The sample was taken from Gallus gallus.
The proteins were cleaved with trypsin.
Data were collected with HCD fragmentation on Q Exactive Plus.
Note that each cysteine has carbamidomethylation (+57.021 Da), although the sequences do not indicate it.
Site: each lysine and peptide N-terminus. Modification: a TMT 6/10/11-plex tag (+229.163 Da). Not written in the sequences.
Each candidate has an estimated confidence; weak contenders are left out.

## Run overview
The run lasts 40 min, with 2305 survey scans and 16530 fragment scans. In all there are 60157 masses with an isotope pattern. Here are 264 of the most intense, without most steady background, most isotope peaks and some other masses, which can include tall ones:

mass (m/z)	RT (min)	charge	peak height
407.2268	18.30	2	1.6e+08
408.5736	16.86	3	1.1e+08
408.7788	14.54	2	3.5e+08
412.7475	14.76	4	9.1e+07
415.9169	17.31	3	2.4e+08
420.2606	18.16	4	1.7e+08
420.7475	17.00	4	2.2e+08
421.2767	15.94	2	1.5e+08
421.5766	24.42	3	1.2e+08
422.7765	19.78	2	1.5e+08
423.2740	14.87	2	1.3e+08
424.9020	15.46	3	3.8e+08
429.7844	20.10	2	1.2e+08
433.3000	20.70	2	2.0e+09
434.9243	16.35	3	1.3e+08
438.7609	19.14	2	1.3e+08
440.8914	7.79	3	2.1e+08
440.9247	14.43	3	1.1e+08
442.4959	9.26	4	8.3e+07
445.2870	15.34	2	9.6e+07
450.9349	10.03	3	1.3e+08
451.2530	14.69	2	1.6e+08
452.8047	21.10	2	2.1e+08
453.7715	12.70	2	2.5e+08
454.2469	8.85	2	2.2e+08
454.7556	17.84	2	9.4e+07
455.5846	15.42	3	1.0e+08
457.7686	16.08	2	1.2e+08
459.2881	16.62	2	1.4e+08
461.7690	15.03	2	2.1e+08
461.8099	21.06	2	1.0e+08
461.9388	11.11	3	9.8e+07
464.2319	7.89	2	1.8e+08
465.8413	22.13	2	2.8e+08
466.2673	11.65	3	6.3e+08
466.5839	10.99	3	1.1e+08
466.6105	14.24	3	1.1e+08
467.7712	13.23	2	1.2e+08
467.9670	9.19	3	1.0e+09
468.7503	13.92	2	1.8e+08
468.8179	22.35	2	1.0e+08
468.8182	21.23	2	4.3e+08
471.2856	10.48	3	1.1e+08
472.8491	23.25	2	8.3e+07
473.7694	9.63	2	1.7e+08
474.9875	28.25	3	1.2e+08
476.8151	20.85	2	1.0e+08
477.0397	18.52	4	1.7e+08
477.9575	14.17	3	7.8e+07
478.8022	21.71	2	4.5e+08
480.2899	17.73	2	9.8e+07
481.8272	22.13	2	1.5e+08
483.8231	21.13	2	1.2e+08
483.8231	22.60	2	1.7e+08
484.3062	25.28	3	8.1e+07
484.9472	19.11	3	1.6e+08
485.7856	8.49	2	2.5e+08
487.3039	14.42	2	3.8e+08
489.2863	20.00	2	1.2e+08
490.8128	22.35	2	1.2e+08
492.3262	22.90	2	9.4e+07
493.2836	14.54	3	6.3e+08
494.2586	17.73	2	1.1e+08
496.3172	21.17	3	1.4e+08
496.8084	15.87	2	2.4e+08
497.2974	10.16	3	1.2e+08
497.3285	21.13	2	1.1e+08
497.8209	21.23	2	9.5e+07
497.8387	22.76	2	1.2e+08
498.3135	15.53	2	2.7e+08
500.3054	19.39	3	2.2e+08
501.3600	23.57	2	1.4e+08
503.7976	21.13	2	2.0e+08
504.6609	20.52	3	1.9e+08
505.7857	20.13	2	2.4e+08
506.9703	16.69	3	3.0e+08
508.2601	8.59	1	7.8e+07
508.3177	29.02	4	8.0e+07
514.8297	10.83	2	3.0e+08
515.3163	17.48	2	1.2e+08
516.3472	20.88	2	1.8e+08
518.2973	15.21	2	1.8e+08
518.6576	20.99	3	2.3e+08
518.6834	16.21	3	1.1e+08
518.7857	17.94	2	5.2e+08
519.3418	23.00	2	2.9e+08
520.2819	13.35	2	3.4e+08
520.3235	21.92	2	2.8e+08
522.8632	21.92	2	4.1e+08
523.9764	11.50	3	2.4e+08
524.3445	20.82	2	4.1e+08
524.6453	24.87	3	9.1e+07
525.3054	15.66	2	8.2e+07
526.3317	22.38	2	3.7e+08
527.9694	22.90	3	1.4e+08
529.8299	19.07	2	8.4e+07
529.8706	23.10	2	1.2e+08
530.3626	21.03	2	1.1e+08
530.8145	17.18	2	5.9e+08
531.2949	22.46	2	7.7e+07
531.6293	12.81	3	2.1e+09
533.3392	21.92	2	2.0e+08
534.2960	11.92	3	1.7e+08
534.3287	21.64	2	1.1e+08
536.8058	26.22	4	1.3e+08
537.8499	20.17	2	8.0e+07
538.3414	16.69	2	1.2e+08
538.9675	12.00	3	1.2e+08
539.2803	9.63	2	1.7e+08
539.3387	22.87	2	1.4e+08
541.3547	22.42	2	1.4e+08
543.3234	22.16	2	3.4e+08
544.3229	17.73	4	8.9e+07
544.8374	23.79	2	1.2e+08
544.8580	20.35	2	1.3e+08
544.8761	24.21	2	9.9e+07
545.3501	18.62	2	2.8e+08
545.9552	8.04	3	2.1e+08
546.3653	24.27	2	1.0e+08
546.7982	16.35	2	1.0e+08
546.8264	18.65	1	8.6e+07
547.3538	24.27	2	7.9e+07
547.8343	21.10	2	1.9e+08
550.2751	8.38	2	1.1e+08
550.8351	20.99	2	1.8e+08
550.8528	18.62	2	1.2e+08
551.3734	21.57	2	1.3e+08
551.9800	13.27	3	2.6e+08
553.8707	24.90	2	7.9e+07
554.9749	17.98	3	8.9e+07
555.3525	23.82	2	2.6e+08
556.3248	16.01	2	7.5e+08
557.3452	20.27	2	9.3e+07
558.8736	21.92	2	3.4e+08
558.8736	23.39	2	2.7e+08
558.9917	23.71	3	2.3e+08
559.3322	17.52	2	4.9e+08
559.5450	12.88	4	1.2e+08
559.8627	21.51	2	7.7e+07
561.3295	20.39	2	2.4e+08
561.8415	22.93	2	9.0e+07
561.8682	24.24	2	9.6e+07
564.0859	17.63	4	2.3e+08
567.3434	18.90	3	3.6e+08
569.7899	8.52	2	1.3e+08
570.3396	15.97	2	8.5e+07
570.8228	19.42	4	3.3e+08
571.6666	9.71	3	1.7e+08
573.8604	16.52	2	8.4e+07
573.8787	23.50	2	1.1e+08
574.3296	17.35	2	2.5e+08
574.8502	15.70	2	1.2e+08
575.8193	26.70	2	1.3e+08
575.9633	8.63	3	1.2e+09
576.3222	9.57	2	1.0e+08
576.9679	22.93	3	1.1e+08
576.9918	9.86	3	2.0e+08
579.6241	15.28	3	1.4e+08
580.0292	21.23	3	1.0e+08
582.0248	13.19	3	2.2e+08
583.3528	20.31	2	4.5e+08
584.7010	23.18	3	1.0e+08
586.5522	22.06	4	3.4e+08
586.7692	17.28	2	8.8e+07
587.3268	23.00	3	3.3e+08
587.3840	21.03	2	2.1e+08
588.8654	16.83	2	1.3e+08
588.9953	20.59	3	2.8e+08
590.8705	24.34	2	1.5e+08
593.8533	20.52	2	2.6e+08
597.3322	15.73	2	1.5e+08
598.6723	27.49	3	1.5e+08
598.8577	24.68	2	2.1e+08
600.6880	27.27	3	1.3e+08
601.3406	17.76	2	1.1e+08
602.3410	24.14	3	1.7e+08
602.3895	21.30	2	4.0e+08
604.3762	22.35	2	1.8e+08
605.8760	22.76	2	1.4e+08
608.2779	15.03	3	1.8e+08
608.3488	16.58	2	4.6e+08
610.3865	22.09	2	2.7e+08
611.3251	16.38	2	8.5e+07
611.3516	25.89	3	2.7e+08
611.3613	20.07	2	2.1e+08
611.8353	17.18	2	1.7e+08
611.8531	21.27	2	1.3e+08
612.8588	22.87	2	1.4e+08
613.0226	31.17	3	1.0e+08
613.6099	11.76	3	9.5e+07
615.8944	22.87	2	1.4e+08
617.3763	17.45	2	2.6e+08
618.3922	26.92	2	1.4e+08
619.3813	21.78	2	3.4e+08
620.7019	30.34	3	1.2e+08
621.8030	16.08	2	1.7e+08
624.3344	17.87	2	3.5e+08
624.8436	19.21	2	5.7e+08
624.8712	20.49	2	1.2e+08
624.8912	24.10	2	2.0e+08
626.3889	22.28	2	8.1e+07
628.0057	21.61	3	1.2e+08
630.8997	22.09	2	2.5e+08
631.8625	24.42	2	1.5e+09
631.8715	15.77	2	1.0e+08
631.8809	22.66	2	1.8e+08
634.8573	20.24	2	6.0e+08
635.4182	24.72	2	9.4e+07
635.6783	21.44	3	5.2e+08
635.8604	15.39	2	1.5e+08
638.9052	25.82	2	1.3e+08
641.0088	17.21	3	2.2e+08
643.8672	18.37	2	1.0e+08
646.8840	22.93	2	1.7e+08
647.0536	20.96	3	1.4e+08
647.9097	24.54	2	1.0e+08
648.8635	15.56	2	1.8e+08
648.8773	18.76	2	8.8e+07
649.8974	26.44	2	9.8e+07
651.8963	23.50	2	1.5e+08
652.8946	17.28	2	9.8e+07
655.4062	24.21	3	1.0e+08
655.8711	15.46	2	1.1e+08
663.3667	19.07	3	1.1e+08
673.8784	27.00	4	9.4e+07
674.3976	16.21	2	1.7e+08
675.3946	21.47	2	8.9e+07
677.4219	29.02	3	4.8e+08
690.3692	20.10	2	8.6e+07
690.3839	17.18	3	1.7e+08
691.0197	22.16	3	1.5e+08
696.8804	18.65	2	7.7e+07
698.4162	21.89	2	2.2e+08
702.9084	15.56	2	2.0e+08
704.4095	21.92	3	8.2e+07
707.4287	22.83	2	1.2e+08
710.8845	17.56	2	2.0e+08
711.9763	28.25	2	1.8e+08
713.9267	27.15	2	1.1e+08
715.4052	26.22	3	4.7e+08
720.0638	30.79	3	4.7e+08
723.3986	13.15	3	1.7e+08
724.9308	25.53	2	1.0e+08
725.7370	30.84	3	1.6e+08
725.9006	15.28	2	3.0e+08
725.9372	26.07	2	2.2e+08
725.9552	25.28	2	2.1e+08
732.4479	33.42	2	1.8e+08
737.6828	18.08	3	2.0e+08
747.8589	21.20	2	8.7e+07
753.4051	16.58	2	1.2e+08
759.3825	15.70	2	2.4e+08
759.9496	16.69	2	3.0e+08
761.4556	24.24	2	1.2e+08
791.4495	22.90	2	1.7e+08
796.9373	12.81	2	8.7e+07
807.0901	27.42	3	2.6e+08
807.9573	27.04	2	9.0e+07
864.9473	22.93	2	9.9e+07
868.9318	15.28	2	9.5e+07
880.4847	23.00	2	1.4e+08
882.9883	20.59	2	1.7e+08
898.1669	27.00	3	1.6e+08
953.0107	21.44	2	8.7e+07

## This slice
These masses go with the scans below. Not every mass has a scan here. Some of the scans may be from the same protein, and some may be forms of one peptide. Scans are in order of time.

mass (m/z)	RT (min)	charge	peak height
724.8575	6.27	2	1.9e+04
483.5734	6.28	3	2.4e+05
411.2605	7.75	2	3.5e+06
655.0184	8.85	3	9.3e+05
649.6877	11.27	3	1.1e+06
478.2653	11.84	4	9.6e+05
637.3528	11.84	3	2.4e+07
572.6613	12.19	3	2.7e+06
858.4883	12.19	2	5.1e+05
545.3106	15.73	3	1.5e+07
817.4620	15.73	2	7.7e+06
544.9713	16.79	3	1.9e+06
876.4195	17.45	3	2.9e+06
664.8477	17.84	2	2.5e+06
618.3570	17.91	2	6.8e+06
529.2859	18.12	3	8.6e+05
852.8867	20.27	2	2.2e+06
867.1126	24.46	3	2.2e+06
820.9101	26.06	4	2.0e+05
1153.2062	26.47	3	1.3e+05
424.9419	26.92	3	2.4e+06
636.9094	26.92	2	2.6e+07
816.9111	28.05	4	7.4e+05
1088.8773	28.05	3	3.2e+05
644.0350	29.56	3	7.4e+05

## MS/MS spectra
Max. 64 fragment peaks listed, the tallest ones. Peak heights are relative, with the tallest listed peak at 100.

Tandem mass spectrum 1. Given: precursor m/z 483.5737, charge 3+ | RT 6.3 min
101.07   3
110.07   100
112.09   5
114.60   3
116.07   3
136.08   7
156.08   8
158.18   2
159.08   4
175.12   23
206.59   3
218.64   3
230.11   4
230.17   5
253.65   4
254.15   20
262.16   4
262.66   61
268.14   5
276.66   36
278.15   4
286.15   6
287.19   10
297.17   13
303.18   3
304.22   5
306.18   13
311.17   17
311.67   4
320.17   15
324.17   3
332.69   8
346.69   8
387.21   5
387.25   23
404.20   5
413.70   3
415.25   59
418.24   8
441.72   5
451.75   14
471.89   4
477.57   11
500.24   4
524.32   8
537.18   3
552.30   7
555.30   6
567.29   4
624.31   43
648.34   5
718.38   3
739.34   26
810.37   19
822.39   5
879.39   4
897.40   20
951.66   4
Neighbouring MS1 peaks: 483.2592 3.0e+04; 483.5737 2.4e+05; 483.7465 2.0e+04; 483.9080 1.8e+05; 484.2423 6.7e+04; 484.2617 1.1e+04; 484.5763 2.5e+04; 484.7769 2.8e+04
Putative IDs:
  GQHSAN[+0.9840]GYTQR (high, 99%)
Source protein: Kelch repeat and BTB domain-containing protein 8 (KBTBD8, A0A1D5PX74)
Interpreted peaks: [(175.12, "y1 +R"), (303.18, "y2 +Q"), (567.29, "y4 +YT"), (624.31, "y5 +G"), (739.34, "y6 +N[+0.9840]"), (810.37, "y7 +A"), (897.40, "y8 +S"), (287.19, "b1 +G"), (415.25, "b2 +Q"), (552.30, "b3 +H"), (276.66, "b3^2"), (320.17, "b4^2 +S"), (441.72, "b7^2 +AN[+0.9840]G"), (286.15, "y2-NH3"), (879.39, "y8-H2O"), (268.14, "b3-NH3^2"), (311.17, "b4-H2O^2"), (346.69, "b5-H2O^2"), (404.20, "b6-H2O^2"), (387.25, "a2"), (524.32, "a3"), (477.57, "parent-H2O^3"), (159.08, "int(SA)"), (230.11, "int(TQ)"), (101.07, "imm(Q)"), (110.07, "imm(H)"), (112.09, "imm(R-NH3)"), (136.08, "imm(Y)"), (230.17, "tag ion")]

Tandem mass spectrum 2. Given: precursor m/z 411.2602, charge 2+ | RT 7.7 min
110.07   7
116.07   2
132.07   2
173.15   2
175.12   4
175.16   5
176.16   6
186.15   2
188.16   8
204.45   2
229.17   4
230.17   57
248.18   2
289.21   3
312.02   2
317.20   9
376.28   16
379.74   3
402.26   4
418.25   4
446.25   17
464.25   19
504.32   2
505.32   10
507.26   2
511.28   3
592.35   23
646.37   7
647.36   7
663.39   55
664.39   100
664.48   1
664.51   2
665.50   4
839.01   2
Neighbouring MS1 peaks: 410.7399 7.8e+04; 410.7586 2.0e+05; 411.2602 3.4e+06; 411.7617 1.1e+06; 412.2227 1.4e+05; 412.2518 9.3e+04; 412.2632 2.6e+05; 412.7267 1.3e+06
Putative IDs: unidentified

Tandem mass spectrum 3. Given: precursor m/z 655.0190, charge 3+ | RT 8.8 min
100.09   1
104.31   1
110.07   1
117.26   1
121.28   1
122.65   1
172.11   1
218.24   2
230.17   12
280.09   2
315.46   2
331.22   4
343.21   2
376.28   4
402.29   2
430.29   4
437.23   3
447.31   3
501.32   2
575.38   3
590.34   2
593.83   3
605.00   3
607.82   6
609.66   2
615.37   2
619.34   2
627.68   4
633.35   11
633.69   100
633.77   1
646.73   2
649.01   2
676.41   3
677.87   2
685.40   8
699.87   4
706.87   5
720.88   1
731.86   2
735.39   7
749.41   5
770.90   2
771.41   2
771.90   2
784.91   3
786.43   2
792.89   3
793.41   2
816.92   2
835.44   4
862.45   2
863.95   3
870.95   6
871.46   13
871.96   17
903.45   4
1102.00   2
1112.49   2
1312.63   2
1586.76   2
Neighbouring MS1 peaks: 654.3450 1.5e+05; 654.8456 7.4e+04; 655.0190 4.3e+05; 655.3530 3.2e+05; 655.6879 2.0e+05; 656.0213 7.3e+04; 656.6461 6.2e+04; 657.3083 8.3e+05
Putative IDs:
  TVAGGGNSQGRPEM[+15.9949]K (fairly high, 90%)
Source protein: RNA-binding protein 33 (RBM33, A0A8V1A2D8)
Interpreted peaks: [(376.28, "y1 +K"), (749.41, "y4 +PEM[+15.9949]"), (731.86, "y12^2"), (816.92, "y14^2 +VA"), (331.22, "b1 +T"), (430.29, "b2 +V"), (501.32, "b3 +A"), (615.37, "b5 +GG"), (786.43, "b7 +GN"), (607.82, "b11^2"), (720.88, "b13^2 +PE"), (685.40, "y4-CH4SO"), (699.87, "y12-CH4SO^2"), (402.29, "a2"), (633.69, "parent-CH4SO^3"), (649.01, "parent-H2O^3"), (230.17, "tag ion")]

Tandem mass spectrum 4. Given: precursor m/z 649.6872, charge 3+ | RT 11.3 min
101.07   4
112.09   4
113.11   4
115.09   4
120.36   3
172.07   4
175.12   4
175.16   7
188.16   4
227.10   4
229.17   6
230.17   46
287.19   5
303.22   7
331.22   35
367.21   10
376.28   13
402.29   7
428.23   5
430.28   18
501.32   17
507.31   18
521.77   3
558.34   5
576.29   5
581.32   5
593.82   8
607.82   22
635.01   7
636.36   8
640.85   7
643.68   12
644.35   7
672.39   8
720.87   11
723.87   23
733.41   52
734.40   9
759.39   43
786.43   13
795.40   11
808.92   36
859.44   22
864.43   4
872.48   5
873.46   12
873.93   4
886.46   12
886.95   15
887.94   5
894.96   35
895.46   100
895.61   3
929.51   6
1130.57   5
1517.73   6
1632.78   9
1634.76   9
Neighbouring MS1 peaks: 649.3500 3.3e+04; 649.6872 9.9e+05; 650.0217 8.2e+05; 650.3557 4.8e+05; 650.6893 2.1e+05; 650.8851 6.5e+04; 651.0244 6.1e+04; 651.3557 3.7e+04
Relative to scan 3, the neutral mass is about 16.00 Da lighter. The peaks in common include that scan's b1, b2, b3, b7, b11^2, b13^2 and y1. Moved by the same mass, divided by the ion's charge: scan 3's y4 to 733.41, y12^2 to 723.87, y14^2 to 808.92.
Putative IDs:
  TVAGGGNSQGRPEMK (high, 99%)
Source protein: RNA-binding protein 33 (RBM33, A0A8V1A2D8)
Interpreted peaks: [(376.28, "y1 +K"), (507.31, "y2 +M"), (636.36, "y3 +E"), (733.41, "y4 +P"), (367.21, "y4^2"), (581.32, "y8^2"), (723.87, "y12^2"), (759.39, "y13^2 +A"), (808.92, "y14^2 +V"), (331.22, "b1 +T"), (430.28, "b2 +V"), (501.32, "b3 +A"), (558.34, "b4 +G"), (672.39, "b6 +GG"), (786.43, "b7 +N"), (873.46, "b8 +S"), (607.82, "b11^2 +QGR"), (720.87, "b13^2 +PE"), (872.48, "y5-NH3"), (929.51, "y6-NH3"), (303.22, "a1"), (402.29, "a2"), (643.68, "parent-H2O^3"), (172.07, "int(GN)"), (227.10, "int(PE)"), (101.07, "imm(Q)"), (112.09, "imm(R-NH3)"), (230.17, "tag ion")]

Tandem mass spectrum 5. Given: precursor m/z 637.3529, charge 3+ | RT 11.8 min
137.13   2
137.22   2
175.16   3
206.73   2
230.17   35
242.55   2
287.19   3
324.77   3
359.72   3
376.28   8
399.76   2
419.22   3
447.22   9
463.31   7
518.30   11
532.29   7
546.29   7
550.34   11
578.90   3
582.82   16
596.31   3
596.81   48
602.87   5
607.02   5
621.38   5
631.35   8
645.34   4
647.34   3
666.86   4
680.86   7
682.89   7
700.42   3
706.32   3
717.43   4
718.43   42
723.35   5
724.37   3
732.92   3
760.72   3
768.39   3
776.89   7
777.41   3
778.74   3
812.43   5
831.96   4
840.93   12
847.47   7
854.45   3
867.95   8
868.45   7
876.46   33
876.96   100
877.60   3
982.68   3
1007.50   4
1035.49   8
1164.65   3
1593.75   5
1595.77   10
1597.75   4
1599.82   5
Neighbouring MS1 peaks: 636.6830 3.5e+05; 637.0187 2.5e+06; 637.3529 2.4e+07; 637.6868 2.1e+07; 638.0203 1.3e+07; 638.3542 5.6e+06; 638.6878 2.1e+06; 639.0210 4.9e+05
Putative IDs:
  GCVCKEPASSK (high, 99%)
Source protein: Metallothionein (P68497)
Interpreted peaks: [(376.28, "y1 +K"), (463.31, "y2 +S"), (550.34, "y3 +S"), (621.38, "y4 +A"), (718.43, "y5 +P"), (359.72, "y5^2"), (847.47, "y6 +E"), (602.87, "y7^2 +K"), (682.89, "y8^2 +C"), (812.43, "y10^2 +CV"), (287.19, "b1 +G"), (447.22, "b2 +C"), (546.29, "b3 +V"), (706.32, "b4 +C"), (532.29, "b5^2 +K"), (596.81, "b6^2 +E"), (645.34, "b7^2 +P"), (680.86, "b8^2 +A"), (724.37, "b9^2 +S"), (700.42, "y5-H2O"), (419.22, "a2"), (518.30, "a3"), (631.35, "parent-H2O^3"), (230.17, "tag ion")]

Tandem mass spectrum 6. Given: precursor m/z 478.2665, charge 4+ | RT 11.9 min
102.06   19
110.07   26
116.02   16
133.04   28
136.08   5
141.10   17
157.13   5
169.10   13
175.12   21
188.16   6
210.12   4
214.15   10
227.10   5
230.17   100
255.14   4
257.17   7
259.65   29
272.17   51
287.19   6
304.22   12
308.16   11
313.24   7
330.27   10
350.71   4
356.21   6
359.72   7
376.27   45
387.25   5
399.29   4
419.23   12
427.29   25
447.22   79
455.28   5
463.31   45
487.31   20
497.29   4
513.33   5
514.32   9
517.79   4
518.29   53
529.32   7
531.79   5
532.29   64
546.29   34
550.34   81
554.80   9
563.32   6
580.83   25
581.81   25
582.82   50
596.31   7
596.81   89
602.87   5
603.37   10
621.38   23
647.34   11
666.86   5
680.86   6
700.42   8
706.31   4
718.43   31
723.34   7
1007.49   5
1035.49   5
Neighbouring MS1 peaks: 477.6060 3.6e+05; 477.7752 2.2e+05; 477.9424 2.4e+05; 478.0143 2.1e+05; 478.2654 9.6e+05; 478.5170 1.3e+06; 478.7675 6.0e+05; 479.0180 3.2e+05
The same neutral mass as scan 5, in a different charge state and at about the same time. The peaks in common include scan 5's b8^2, y1, y2, y3, y4, y5, y5^2 and y7^2.
Putative IDs:
  GCVCKEPASSK (high, 99%)
Source protein: Metallothionein (P68497)
Interpreted peaks: [(376.27, "y1 +K"), (463.31, "y2 +S"), (550.34, "y3 +S"), (621.38, "y4 +A"), (718.43, "y5 +P"), (359.72, "y5^2"), (602.87, "y7^2 +KE"), (287.19, "b1 +G"), (447.22, "b2 +C"), (546.29, "b3 +V"), (706.31, "b4 +C"), (532.29, "b5^2 +K"), (596.81, "b6^2 +E"), (680.86, "b8^2 +PA"), (603.37, "y4-H2O"), (700.42, "y5-H2O"), (350.71, "y5-H2O^2"), (419.23, "a2"), (518.29, "a3"), (141.10, "int(PA-CO)"), (169.10, "int(PA)"), (227.10, "int(EP)"), (487.31, "int(KE)"), (647.34, "int(CKE)"), (102.06, "imm(E)"), (133.04, "imm(C(cam))"), (230.17, "tag ion")]

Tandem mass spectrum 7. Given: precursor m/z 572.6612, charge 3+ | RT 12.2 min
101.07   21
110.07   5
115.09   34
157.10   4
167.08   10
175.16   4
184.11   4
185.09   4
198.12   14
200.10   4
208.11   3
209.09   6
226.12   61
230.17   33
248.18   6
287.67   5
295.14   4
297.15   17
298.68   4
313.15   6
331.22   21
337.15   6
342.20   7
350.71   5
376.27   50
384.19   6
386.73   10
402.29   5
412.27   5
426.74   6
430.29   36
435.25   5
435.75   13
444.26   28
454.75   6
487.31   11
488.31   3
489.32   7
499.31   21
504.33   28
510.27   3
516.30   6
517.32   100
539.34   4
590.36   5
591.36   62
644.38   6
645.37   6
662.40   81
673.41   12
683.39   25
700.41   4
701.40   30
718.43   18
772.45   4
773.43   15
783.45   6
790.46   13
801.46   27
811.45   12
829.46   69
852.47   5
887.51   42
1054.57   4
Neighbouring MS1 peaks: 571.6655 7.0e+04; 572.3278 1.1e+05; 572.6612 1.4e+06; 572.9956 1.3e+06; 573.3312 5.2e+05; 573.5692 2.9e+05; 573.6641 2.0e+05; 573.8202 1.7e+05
Putative IDs:
  TVSPSQPQASQK (high, 99%)
Source protein: RNA-binding protein 33 (RBM33, A0A8V1A2D8)
Interpreted peaks: [(376.27, "y1 +K"), (504.33, "y2 +Q"), (591.36, "y3 +S"), (662.40, "y4 +A"), (790.46, "y5 +Q"), (887.51, "y6 +P"), (444.26, "y6^2"), (331.22, "b1 +T"), (430.29, "b2 +V"), (517.32, "b3 +S"), (701.40, "b5 +PS"), (829.46, "b6 +Q"), (1054.57, "b8 +PQ"), (487.31, "y2-NH3"), (287.67, "y3-NH3^2"), (645.37, "y4-NH3"), (772.45, "y5-H2O"), (386.73, "y5-H2O^2"), (435.25, "y6-H2O^2"), (435.75, "y6-NH3^2"), (412.27, "b2-H2O"), (499.31, "b3-H2O"), (683.39, "b5-H2O"), (811.45, "b6-H2O"), (402.29, "a2"), (489.32, "a3"), (673.41, "a5"), (801.46, "a6"), (157.10, "int(SP-CO)"), (167.08, "int(SP-H2O)"), (185.09, "int(SP)"), (198.12, "int(QP-CO)"), (200.10, "int(QA)"), (226.12, "int(QP)"), (295.14, "int(PSQ-H2O)"), (297.15, "int(PQA)"), (313.15, "int(PSQ)"), (384.19, "int(PQAS)"), (101.07, "imm(Q)"), (230.17, "tag ion")]

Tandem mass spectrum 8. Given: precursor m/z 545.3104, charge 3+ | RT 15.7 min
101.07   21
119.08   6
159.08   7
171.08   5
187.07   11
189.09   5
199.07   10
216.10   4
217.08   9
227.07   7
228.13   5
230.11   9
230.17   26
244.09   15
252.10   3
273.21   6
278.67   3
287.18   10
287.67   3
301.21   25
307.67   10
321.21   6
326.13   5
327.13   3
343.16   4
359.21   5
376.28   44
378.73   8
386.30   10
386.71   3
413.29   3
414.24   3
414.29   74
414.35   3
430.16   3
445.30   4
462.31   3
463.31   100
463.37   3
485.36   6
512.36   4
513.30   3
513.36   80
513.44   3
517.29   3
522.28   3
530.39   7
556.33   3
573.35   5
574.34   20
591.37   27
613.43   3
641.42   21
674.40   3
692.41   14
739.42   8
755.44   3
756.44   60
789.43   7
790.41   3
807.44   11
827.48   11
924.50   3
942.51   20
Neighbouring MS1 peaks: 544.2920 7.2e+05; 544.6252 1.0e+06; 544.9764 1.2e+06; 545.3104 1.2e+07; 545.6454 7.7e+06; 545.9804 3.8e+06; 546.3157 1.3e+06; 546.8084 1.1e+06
Putative IDs:
  AIVQDADTQSK (high, 99%)
Source protein: Dynactin subunit 2 (DCTN2, Q9PTG6)
Interpreted peaks: [(376.28, "y1 +K"), (463.31, "y2 +S"), (591.37, "y3 +Q"), (692.41, "y4 +T"), (807.44, "y5 +D"), (301.21, "b1 +A"), (414.29, "b2 +I"), (513.36, "b3 +V"), (641.42, "b4 +Q"), (756.44, "b5 +D"), (827.48, "b6 +A"), (942.51, "b7 +D"), (445.30, "y2-H2O"), (573.35, "y3-H2O"), (574.34, "y3-NH3"), (287.18, "y3-H2O^2"), (287.67, "y3-NH3^2"), (674.40, "y4-H2O"), (789.43, "y5-H2O"), (790.41, "y5-NH3"), (739.42, "b5-NH3"), (924.50, "b7-H2O"), (273.21, "a1"), (386.30, "a2"), (485.36, "a3"), (613.43, "a4"), (159.08, "int(DA-CO)"), (187.07, "int(DA)"), (189.09, "int(DT-CO)"), (199.07, "int(DT-H2O)"), (216.10, "int(QS)"), (217.08, "int(DT)"), (228.13, "int(VQ)"), (230.11, "int(TQ)"), (244.09, "int(QD)"), (343.16, "int(VQD)"), (430.16, "int(QDAD)"), (101.07, "imm(Q)"), (230.17, "tag ion")]

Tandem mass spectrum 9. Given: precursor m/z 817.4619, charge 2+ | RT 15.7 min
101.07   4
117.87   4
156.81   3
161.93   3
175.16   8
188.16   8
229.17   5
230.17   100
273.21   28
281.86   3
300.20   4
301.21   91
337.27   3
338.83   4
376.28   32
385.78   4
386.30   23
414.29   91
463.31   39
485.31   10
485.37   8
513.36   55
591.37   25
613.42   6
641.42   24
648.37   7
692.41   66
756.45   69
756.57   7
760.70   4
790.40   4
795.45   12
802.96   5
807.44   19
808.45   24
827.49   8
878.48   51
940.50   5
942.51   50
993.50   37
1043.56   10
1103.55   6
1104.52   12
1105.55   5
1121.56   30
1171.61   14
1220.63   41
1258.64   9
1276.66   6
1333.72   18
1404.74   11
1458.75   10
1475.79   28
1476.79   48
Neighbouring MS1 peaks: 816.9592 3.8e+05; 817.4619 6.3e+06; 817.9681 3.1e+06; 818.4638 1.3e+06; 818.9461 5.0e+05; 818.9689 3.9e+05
Same neutral mass as scan 8, at another charge and at about the same time. The peaks in common include that scan's b5, b6, b7, y1, y2, y3, y4 and y5.
Putative IDs:
  AIVQDADTQSK (high, 99%)
Source protein: Dynactin subunit 2 (DCTN2, Q9PTG6)
Interpreted peaks: [(376.28, "y1 +K"), (463.31, "y2 +S"), (591.37, "y3 +Q"), (692.41, "y4 +T"), (807.44, "y5 +D"), (878.48, "y6 +A"), (993.50, "y7 +D"), (1121.56, "y8 +Q"), (1220.63, "y9 +V"), (1333.72, "y10 +I"), (301.21, "b1 +A"), (414.29, "b2 +I"), (513.36, "b3 +V"), (641.42, "b4 +Q"), (756.45, "b5 +D"), (827.49, "b6 +A"), (942.51, "b7 +D"), (1043.56, "b8 +T"), (1171.61, "b9 +Q"), (1258.64, "b10 +S"), (1103.55, "y8-H2O"), (273.21, "a1"), (386.30, "a2"), (485.37, "a3"), (613.42, "a4"), (808.45, "parent-H2O^2"), (101.07, "imm(Q)"), (230.17, "tag ion")]

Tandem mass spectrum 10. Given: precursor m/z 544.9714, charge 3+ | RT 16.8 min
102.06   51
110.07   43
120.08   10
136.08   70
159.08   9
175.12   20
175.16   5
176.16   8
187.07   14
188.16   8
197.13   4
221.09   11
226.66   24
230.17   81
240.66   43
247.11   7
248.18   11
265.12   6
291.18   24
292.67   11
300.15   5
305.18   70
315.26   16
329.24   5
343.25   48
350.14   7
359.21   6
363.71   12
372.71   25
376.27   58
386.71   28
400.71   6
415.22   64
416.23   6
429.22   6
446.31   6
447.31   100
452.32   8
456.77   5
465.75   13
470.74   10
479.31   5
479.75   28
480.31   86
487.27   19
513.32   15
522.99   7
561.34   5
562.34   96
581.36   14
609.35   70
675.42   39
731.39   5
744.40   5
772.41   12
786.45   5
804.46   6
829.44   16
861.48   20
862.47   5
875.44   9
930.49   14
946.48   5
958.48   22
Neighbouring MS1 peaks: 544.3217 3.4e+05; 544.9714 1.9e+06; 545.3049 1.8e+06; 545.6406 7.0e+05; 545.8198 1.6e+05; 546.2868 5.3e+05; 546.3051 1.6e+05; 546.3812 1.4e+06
Putative IDs:
  IHEYGELDAK (high, 99%)
Source protein: Protein SDA1 (SDAD1, A0A8V0XLN0)
Interpreted peaks: [(376.27, "y1 +K"), (447.31, "y2 +A"), (562.34, "y3 +D"), (675.42, "y4 +L"), (804.46, "y5 +E"), (861.48, "y6 +G"), (343.25, "b1 +I"), (480.31, "b2 +H"), (240.66, "b2^2"), (609.35, "b3 +E"), (305.18, "b3^2"), (772.41, "b4 +Y"), (386.71, "b4^2"), (829.44, "b5 +G"), (415.22, "b5^2"), (958.48, "b6 +E"), (479.75, "b6^2"), (786.45, "y5-H2O"), (470.74, "b6-H2O^2"), (315.26, "a1"), (452.32, "a2"), (581.36, "a3"), (930.49, "a6"), (159.08, "int(GE-CO)"), (187.07, "int(GE)"), (221.09, "int(YG)"), (300.15, "int(GEL)"), (350.14, "int(EYG)"), (102.06, "imm(E)"), (110.07, "imm(H)"), (136.08, "imm(Y)"), (230.17, "tag ion")]

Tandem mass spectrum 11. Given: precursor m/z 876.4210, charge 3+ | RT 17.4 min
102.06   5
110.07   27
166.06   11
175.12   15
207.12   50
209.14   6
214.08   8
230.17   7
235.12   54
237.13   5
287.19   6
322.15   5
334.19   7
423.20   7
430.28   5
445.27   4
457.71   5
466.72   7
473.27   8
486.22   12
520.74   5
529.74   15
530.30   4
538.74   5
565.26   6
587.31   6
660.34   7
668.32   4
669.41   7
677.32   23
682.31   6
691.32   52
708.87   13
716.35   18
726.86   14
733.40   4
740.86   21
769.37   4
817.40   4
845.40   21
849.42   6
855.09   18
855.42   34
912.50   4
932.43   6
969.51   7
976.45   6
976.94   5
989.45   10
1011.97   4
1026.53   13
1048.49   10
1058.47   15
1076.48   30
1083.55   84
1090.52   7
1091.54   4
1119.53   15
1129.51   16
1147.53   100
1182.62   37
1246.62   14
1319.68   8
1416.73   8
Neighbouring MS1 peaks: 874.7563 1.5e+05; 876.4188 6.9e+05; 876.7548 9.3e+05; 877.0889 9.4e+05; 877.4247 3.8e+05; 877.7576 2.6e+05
Putative IDs: unknown

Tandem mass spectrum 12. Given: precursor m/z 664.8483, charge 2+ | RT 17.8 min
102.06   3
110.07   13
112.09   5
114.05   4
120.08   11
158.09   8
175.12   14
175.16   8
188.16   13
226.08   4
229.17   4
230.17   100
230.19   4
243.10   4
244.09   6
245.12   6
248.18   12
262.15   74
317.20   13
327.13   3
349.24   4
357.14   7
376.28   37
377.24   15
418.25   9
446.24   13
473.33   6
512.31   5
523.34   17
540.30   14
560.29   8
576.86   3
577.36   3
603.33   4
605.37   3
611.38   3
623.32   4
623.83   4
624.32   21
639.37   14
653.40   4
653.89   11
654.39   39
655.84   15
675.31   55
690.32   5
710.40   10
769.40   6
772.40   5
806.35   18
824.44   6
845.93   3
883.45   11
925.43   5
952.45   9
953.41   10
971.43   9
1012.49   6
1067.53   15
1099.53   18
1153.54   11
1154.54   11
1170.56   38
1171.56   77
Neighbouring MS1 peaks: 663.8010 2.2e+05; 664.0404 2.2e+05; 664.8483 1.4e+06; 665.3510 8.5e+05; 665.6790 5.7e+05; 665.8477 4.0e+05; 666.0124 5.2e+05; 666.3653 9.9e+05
Putative IDs:
  SENDMFK (high, 99%)
Source protein: Rab GTPase-binding effector protein 1 (RABEP1, A0A8V1AMT9)
Interpreted peaks: [(376.28, "y1 +K"), (523.34, "y2 +F"), (654.39, "y3 +M"), (769.40, "y4 +D"), (883.45, "y5 +N"), (1012.49, "y6 +E"), (317.20, "b1 +S"), (446.24, "b2 +E"), (560.29, "b3 +N"), (675.31, "b4 +D"), (806.35, "b5 +M"), (953.41, "b6 +F"), (418.25, "a2"), (925.43, "a6"), (655.84, "parent-H2O^2"), (102.06, "imm(E)"), (120.08, "imm(F)"), (230.17, "tag ion")]

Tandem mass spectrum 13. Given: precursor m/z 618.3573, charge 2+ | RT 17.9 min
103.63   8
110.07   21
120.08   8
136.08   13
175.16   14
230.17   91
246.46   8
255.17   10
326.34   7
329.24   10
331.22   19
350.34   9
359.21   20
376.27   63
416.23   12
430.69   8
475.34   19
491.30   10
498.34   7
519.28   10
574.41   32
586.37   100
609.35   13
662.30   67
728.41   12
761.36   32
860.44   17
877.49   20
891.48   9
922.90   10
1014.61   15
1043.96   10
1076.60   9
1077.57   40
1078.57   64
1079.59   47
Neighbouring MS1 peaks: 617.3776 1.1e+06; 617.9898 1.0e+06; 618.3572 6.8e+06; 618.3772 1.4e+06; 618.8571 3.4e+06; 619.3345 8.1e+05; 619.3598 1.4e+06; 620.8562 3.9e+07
Putative IDs:
  EGMDVVK (high, 99%)
Source protein: Peptidyl-prolyl cis-trans isomerase (RCJMB04_1o7, Q5ZMJ0)
Interpreted peaks: [(376.27, "y1 +K"), (475.34, "y2 +V"), (574.41, "y3 +V"), (877.49, "y6 +GMD"), (359.21, "b1 +E"), (416.23, "b2 +G"), (662.30, "b4 +MD"), (761.36, "b5 +V"), (860.44, "b6 +V"), (331.22, "a1"), (519.28, "a3"), (609.35, "parent-H2O^2"), (230.17, "tag ion")]

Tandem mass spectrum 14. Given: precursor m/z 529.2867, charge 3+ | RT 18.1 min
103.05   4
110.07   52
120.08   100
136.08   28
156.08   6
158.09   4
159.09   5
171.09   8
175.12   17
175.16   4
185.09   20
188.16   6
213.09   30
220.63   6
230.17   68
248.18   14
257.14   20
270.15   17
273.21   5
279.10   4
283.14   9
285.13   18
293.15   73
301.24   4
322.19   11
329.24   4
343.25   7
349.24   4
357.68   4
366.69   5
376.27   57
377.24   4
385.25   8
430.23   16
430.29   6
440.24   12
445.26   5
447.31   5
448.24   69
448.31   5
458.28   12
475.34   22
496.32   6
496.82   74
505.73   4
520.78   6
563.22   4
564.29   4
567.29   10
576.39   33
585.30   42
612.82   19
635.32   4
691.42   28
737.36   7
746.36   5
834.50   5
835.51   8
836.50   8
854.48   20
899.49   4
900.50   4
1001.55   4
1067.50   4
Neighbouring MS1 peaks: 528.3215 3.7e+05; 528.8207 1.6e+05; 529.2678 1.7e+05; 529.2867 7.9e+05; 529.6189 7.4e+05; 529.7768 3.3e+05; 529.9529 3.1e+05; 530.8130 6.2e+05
Putative IDs:
  W[+31.9898]HFYDTVK (fairly high, 90%)
Source protein: Succinate dehydrogenase [ubiquinone] flavoprotein subunit, mitochondrial (SDHA, Q9YHT1)
Interpreted peaks: [(376.27, "y1 +K"), (475.34, "y2 +V"), (576.39, "y3 +T"), (691.42, "y4 +D"), (854.48, "y5 +Y"), (1001.55, "y6 +F"), (448.24, "b1 +W[+31.9898]"), (585.30, "b2 +H"), (293.15, "b2^2"), (366.69, "b3^2 +F"), (505.73, "b5^2 +YD"), (567.29, "b2-H2O"), (357.68, "b3-H2O^2"), (257.14, "int(HF-CO)"), (279.10, "int(YD)"), (285.13, "int(HF)"), (563.22, "int(HFYD)"), (110.07, "imm(H)"), (120.08, "imm(F)"), (136.08, "imm(Y)"), (159.09, "imm(W)"), (230.17, "tag ion")]

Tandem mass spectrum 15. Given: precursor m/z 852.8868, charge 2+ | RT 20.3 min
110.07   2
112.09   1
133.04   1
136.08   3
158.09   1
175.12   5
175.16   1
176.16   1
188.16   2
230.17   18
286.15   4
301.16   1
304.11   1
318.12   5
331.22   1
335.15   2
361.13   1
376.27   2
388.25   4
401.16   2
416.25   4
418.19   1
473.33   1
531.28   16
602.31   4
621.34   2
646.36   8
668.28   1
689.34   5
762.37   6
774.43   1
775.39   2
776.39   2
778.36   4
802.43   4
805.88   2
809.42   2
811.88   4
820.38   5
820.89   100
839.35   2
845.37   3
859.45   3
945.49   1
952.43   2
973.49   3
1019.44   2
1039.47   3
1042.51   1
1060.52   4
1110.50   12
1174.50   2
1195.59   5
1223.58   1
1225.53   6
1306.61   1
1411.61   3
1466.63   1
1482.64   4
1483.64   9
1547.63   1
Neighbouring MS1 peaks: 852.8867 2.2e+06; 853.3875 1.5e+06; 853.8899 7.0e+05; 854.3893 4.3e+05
Putative IDs:
  WDASLGNSYM[+15.9949]CR (high, 99%)
Source protein: Lysosome-associated membrane glycoprotein 2 (LAMP2, Q90617)
Interpreted peaks: [(175.12, "y1 +R"), (335.15, "y2 +C"), (1174.50, "y10"), (416.25, "b1 +W"), (531.28, "b2 +D"), (602.31, "b3 +A"), (689.34, "b4 +S"), (802.43, "b5 +L"), (859.45, "b6 +G"), (973.49, "b7 +N"), (1060.52, "b8 +S"), (1223.58, "b9 +Y"), (158.09, "y1-NH3"), (318.12, "y2-NH3"), (418.19, "y3-CH4SO"), (668.28, "y5-CH4SO"), (839.35, "y7-CH4SO"), (952.43, "y8-CH4SO"), (1039.47, "y9-CH4SO"), (1110.50, "y10-CH4SO"), (1225.53, "y11-CH4SO"), (1042.51, "b8-H2O"), (388.25, "a1"), (774.43, "a5"), (945.49, "a7"), (1195.59, "a9"), (820.89, "parent-CH4SO^2"), (112.09, "imm(R-NH3)"), (133.04, "imm(C(cam))"), (136.08, "imm(Y)"), (230.17, "tag ion")]

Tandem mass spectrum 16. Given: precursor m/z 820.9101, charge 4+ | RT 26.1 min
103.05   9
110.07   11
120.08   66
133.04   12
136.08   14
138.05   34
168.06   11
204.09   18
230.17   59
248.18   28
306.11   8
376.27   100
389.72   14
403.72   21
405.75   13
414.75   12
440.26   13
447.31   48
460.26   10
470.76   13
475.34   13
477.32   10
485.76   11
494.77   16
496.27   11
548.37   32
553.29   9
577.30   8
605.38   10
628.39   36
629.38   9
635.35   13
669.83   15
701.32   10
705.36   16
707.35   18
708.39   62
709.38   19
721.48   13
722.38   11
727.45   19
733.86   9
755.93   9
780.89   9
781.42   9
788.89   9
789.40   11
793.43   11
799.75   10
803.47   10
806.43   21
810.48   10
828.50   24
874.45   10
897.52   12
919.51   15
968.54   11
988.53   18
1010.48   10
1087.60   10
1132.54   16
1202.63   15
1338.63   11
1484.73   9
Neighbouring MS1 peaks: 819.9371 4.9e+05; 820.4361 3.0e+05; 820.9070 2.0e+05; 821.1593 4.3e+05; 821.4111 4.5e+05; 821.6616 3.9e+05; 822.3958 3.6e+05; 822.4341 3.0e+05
Putative IDs:
  HEGPGVLSM[+15.9949]ANAGPNTN[+0.9840]GSQFFICTAK (low, 60%)
  HEGPGVLSM[+15.9949]ANAGPN[+0.9840]TNGSQFFICTAK (very low, 25%)
  none of these (very low, 15%)
Source protein: Peptidyl-prolyl cis-trans isomerase (RCJMB04_1o7, Q5ZMJ0)
Interpreted peaks for the leading candidate: [(376.27, "y1 +K"), (447.31, "y2 +A"), (548.37, "y3 +T"), (708.39, "y4 +C"), (968.54, "y6 +FI"), (496.27, "b2 +HE"), (553.29, "b3 +G"), (806.43, "b6 +PGV"), (403.72, "b6^2"), (919.51, "b7 +L"), (460.26, "b7^2"), (577.30, "b9^2 +SM[+15.9949]"), (669.83, "b11^2 +AN"), (705.36, "b12^2 +A"), (733.86, "b13^2 +G"), (803.47, "y5-H2O"), (1484.73, "y11-H2O"), (988.53, "b8-H2O"), (494.77, "b8-H2O^2"), (1010.48, "b19-H2O^2"), (306.11, "int(SM[+15.9949]A)"), (110.07, "imm(H)"), (120.08, "imm(F)"), (133.04, "imm(C(cam))"), (230.17, "tag ion")]

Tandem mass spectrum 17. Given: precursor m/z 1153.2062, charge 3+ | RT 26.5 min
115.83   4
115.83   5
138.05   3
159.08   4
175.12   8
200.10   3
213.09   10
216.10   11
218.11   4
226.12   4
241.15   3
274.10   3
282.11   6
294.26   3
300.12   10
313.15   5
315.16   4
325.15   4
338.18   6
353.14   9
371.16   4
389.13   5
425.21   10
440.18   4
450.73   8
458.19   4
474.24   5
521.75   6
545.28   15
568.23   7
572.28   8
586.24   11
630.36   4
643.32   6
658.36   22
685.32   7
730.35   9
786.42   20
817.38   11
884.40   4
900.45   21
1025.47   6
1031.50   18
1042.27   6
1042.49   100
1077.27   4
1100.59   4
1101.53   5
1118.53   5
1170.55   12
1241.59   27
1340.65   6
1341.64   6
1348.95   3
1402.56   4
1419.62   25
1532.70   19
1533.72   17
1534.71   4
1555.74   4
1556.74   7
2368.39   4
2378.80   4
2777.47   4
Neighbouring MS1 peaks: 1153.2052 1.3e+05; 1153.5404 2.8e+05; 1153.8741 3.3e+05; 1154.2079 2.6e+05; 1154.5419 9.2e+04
Putative IDs:
  DEALQNMSADDLPDSASQVAQPQSSAFSYR (high, 99%)
Source protein: GTPase-activating protein and VPS9 domain-containing protein 1 (GAPVD1, A0A3Q2TVQ8)
Interpreted peaks: [(175.12, "y1 +R"), (338.18, "y2 +Y"), (425.21, "y3 +S"), (572.28, "y4 +F"), (643.32, "y5 +A"), (730.35, "y6 +S"), (817.38, "y7 +S"), (1042.49, "y9 +PQ"), (521.75, "y9^2"), (1170.55, "y10 +Q"), (1241.59, "y11 +A"), (1340.65, "y12 +V"), (1555.74, "y14 +SQ"), (474.24, "b2 +DE"), (545.28, "b3 +A"), (658.36, "b4 +L"), (786.42, "b5 +Q"), (900.45, "b6 +N"), (1031.50, "b7 +M"), (1118.53, "b8 +S"), (1419.62, "b11 +ADD"), (1532.70, "b12 +L"), (1025.47, "y9-NH3"), (630.36, "a4"), (159.08, "int(SA)"), (200.10, "int(AQ)"), (213.09, "int(PD)"), (216.10, "int(SQ)"), (226.12, "int(QP)"), (274.10, "int(SAD)"), (282.11, "int(PDS-H2O)"), (300.12, "int(PDS)"), (313.15, "int(PQS)"), (315.16, "int(SQV)"), (389.13, "int(SADD)"), (458.19, "int(PDSAS)"), (586.24, "int(PDSASQ)"), (1341.64, "y12+i"), (1556.74, "y14+i")]

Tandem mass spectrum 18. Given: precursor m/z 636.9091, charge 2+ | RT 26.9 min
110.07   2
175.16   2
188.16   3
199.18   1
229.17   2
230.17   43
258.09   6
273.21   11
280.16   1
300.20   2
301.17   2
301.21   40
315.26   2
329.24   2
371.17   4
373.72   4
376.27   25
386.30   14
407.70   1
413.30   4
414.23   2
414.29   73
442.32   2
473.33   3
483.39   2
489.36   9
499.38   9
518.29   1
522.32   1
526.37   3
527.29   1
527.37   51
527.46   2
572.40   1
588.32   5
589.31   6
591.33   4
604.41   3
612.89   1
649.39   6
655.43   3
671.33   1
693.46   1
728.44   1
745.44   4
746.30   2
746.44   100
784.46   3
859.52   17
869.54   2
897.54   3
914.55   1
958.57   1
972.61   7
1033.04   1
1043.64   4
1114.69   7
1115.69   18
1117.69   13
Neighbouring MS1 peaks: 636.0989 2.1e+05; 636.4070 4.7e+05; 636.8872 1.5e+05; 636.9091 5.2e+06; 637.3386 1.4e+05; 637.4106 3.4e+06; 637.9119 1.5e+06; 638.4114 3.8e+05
Putative IDs:
  AIIPCIK (high, 99%)
Source protein: Eukaryotic initiation factor 4A-II (EIF4A2, Q8JFP1)
Interpreted peaks: [(376.27, "y1 +K"), (489.36, "y2 +I"), (649.39, "y3 +C"), (746.44, "y4 +P"), (373.72, "y4^2"), (859.52, "y5 +I"), (972.61, "y6 +I"), (301.21, "b1 +A"), (414.29, "b2 +I"), (527.37, "b3 +I"), (784.46, "b5 +PC"), (897.54, "b6 +I"), (273.21, "a1"), (386.30, "a2"), (499.38, "a3"), (869.54, "a6"), (258.09, "int(PC)"), (371.17, "int(IPC)"), (230.17, "tag ion")]

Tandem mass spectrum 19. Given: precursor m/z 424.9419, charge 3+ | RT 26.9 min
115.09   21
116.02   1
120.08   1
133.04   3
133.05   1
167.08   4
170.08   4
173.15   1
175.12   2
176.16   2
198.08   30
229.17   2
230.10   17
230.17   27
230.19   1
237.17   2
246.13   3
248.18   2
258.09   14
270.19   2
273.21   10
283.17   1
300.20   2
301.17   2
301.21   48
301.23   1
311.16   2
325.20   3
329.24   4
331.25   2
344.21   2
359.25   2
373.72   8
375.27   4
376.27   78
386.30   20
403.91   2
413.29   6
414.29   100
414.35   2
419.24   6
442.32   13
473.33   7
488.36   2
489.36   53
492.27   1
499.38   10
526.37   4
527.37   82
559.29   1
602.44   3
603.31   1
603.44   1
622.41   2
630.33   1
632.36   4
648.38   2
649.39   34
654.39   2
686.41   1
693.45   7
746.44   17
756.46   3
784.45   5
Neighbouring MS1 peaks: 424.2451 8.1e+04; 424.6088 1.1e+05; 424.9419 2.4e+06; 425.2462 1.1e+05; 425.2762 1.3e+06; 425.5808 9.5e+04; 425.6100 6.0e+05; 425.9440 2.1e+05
Same neutral mass as scan 18, at another charge and at about the same time. The peaks in common include scan 18's b2, b3, b5, y1, y2, y3, y4 and y4^2.
Putative IDs:
  AIIPCIK (high, 99%)
Source protein: Eukaryotic initiation factor 4A-II (EIF4A2, Q8JFP1)
Interpreted peaks: [(376.27, "y1 +K"), (489.36, "y2 +I"), (649.39, "y3 +C"), (325.20, "y3^2"), (746.44, "y4 +P"), (373.72, "y4^2"), (301.21, "b1 +A"), (414.29, "b2 +I"), (527.37, "b3 +I"), (784.45, "b5 +PC"), (359.25, "y1-NH3"), (632.36, "y3-NH3"), (273.21, "a1"), (386.30, "a2"), (499.38, "a3"), (756.46, "a5"), (230.10, "int(PC-CO)"), (258.09, "int(PC)"), (133.04, "imm(C(cam))"), (230.17, "tag ion")]

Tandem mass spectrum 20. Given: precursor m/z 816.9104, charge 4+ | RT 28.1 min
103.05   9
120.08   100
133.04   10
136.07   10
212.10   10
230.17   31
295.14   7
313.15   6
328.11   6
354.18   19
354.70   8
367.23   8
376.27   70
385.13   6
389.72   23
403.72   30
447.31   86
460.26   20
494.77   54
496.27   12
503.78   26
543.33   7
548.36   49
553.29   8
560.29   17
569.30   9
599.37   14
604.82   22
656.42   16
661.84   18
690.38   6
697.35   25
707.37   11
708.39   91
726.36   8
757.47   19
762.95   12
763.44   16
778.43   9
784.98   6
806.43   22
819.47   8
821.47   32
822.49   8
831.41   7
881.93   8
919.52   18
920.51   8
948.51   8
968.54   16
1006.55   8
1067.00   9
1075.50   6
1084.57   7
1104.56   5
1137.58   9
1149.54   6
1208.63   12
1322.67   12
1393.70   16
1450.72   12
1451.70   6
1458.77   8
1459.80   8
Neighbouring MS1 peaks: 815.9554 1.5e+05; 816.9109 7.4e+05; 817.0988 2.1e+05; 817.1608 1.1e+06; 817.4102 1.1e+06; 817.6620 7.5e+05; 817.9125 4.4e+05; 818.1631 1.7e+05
Putative IDs:
  HEGPGVLSMANAGPNTN[+0.9840]GSQFFICTAK (fairly high, 85%)
  HEGPGVLSMANAGPNTNGSQ[+0.9840]FFICTAK (very low, 5%)
Source protein: Peptidyl-prolyl cis-trans isomerase (RCJMB04_1o7, Q5ZMJ0)
Interpreted peaks for the leading candidate: [(376.27, "y1 +K"), (447.31, "y2 +A"), (548.36, "y3 +T"), (708.39, "y4 +C"), (354.70, "y4^2"), (821.47, "y5 +I"), (968.54, "y6 +F"), (367.23, "b1 +H"), (496.27, "b2 +E"), (553.29, "b3 +G"), (707.37, "b5 +PG"), (354.18, "b5^2"), (806.43, "b6 +V"), (403.72, "b6^2"), (919.52, "b7 +L"), (460.26, "b7^2"), (1006.55, "b8 +S"), (503.78, "b8^2"), (1137.58, "b9 +M"), (569.30, "b9^2"), (1208.63, "b10 +A"), (604.82, "b10^2"), (1322.67, "b11 +N"), (661.84, "b11^2"), (1393.70, "b12 +A"), (697.35, "b12^2"), (1450.72, "b13 +G"), (831.41, "b15^2 +PN"), (881.93, "b16^2 +T"), (1075.50, "b20^2"), (690.38, "y4-H2O"), (494.77, "b8-H2O^2"), (560.29, "b9-H2O^2"), (1067.00, "b20-NH3^2"), (778.43, "a6"), (212.10, "int(PN)"), (295.14, "int(FF)"), (313.15, "int(PNT)"), (120.08, "imm(F)"), (133.04, "imm(C(cam))"), (230.17, "tag ion")]

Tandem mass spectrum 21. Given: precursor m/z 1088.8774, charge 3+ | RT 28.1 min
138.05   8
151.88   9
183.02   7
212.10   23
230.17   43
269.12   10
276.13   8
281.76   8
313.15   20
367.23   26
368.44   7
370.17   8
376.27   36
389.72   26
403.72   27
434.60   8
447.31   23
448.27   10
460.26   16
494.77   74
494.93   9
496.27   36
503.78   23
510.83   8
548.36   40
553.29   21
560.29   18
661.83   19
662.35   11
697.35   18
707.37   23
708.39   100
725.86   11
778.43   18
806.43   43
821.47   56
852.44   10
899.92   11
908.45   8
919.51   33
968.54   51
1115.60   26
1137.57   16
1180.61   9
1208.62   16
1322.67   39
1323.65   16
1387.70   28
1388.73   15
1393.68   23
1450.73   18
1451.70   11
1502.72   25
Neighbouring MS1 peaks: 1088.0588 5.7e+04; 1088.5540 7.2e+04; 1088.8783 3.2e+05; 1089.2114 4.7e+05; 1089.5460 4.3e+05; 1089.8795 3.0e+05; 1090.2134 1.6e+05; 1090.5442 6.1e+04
The same neutral mass as scan 20, at another charge and at about the same time. The peaks in common include scan 20's b12^2, b13, y1, y2, y3, y4, y5 and y6.
Putative IDs:
  HEGPGVLSMANAGPNTN[+0.9840]GSQFFICTAK (medium, 80%)
  HEGPGVLSMANAGPN[+0.9840]TNGSQFFICTAK (very low, 10%)
Source protein: Peptidyl-prolyl cis-trans isomerase (RCJMB04_1o7, Q5ZMJ0)
Interpreted peaks for the leading candidate: [(376.27, "y1 +K"), (447.31, "y2 +A"), (548.36, "y3 +T"), (708.39, "y4 +C"), (821.47, "y5 +I"), (968.54, "y6 +F"), (1115.60, "y7 +F"), (1387.70, "y10 +GSQ"), (1502.72, "y11 +N[+0.9840]"), (367.23, "b1 +H"), (496.27, "b2 +E"), (553.29, "b3 +G"), (707.37, "b5 +PG"), (806.43, "b6 +V"), (403.72, "b6^2"), (919.51, "b7 +L"), (460.26, "b7^2"), (503.78, "b8^2 +S"), (1137.57, "b9 +M"), (1208.62, "b10 +A"), (1322.67, "b11 +N"), (661.83, "b11^2"), (1393.68, "b12 +A"), (697.35, "b12^2"), (1450.73, "b13 +G"), (725.86, "b13^2"), (494.77, "b8-H2O^2"), (560.29, "b9-H2O^2"), (778.43, "a6"), (212.10, "int(PN)"), (269.12, "int(GPN)"), (276.13, "int(QF)"), (313.15, "int(PNT)"), (370.17, "int(GPNT)"), (230.17, "tag ion")]

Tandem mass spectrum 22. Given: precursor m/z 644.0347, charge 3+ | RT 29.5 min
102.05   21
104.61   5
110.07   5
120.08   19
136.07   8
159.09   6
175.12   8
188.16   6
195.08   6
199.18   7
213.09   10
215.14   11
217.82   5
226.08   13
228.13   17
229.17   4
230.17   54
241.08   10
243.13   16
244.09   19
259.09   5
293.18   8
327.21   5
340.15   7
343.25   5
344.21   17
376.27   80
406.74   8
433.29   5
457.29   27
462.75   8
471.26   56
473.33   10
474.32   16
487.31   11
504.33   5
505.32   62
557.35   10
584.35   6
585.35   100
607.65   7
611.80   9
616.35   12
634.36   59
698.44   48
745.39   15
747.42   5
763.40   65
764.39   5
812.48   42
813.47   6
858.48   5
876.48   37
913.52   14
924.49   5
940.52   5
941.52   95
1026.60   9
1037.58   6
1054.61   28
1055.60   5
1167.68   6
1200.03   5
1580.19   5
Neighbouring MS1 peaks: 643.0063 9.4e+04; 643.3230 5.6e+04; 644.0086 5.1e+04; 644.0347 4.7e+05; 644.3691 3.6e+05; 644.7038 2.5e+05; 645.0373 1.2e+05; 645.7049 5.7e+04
Putative IDs:
  NLQLNELLEEEK (high, 99%)
Source protein: A-kinase anchoring protein 9 (AKAP9, A0A8V0XKR6)
Interpreted peaks: [(376.27, "y1 +K"), (505.32, "y2 +E"), (634.36, "y3 +E"), (763.40, "y4 +E"), (876.48, "y5 +L"), (344.21, "b1 +N"), (457.29, "b2 +L"), (585.35, "b3 +Q"), (698.44, "b4 +L"), (812.48, "b5 +N"), (941.52, "b6 +E"), (1054.61, "b7 +L"), (1167.68, "b8 +L"), (487.31, "y2-H2O"), (616.35, "y3-H2O"), (745.39, "y4-H2O"), (858.48, "y5-H2O"), (1037.58, "b7-NH3"), (913.52, "a6"), (215.14, "int(EL-CO)"), (226.08, "int(NE-H2O)"), (228.13, "int(LN)"), (241.08, "int(EE-H2O)"), (243.13, "int(EL)"), (244.09, "int(NE)"), (259.09, "int(EE)"), (102.05, "imm(E)"), (230.17, "tag ion")]

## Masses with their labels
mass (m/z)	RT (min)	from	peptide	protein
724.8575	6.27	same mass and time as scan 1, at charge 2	GQHSAN[+0.9840]GYTQR	KBTBD8
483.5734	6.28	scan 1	GQHSAN[+0.9840]GYTQR	KBTBD8
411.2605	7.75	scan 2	unknown	-
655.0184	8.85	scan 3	TVAGGGNSQGRPEM[+15.9949]K	RBM33
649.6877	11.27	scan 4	TVAGGGNSQGRPEMK	RBM33
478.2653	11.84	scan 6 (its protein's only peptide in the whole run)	GCVCKEPASSK	Metallothionein (P68497) (rests on one peptide)
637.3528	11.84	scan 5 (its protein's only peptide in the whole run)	GCVCKEPASSK	Metallothionein (P68497) (rests on one peptide)
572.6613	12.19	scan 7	TVSPSQPQASQK	RBM33
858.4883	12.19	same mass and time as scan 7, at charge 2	TVSPSQPQASQK	RBM33
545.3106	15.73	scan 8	AIVQDADTQSK	DCTN2
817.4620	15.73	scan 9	AIVQDADTQSK	DCTN2
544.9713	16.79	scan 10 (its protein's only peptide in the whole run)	IHEYGELDAK	SDAD1 (rests on one peptide)
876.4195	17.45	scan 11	unknown	-
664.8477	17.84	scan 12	SENDMFK	RABEP1
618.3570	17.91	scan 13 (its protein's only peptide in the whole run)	EGMDVVK	Peptidyl-prolyl cis-trans isomerase (Q5ZMJ0) (rests on one peptide)
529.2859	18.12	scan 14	W[+31.9898]HFYDTVK	SDHA
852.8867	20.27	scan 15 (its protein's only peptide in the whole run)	WDASLGNSYM[+15.9949]CR	LAMP2 (rests on one peptide)
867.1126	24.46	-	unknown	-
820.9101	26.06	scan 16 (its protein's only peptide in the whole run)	HEGPGVLSM[+15.9949]ANAGPNTN[+0.9840]GSQFFICTAK (uncertain)	Peptidyl-prolyl cis-trans isomerase (Q5ZMJ0) (rests on one peptide)
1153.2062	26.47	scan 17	DEALQNMSADDLPDSASQVAQPQSSAFSYR	GAPVD1
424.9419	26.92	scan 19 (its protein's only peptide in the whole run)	AIIPCIK	EIF4A2 (rests on one peptide)
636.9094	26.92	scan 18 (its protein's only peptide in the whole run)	AIIPCIK	EIF4A2 (rests on one peptide)
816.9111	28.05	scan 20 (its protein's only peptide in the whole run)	HEGPGVLSMANAGPNTN[+0.9840]GSQFFICTAK	Peptidyl-prolyl cis-trans isomerase (Q5ZMJ0) (rests on one peptide)
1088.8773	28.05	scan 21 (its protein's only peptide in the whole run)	HEGPGVLSMANAGPNTN[+0.9840]GSQFFICTAK (uncertain)	Peptidyl-prolyl cis-trans isomerase (Q5ZMJ0) (rests on one peptide)
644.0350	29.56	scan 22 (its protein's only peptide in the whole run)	NLQLNELLEEEK	AKAP9 (rests on one peptide)

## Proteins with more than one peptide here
- Scans 3, 4 and 7: 2 peptides of RNA-binding protein 33 (RBM33, A0A8V1A2D8). These scans cover residues 770-784 and 944-955 of its 1195 residues.
- Scans 13, 16, 20 and 21: 2 peptides of Peptidyl-prolyl cis-trans isomerase (RCJMB04_1o7, Q5ZMJ0). These scans cover residues 131-157 and 173-179 of its 204 residues.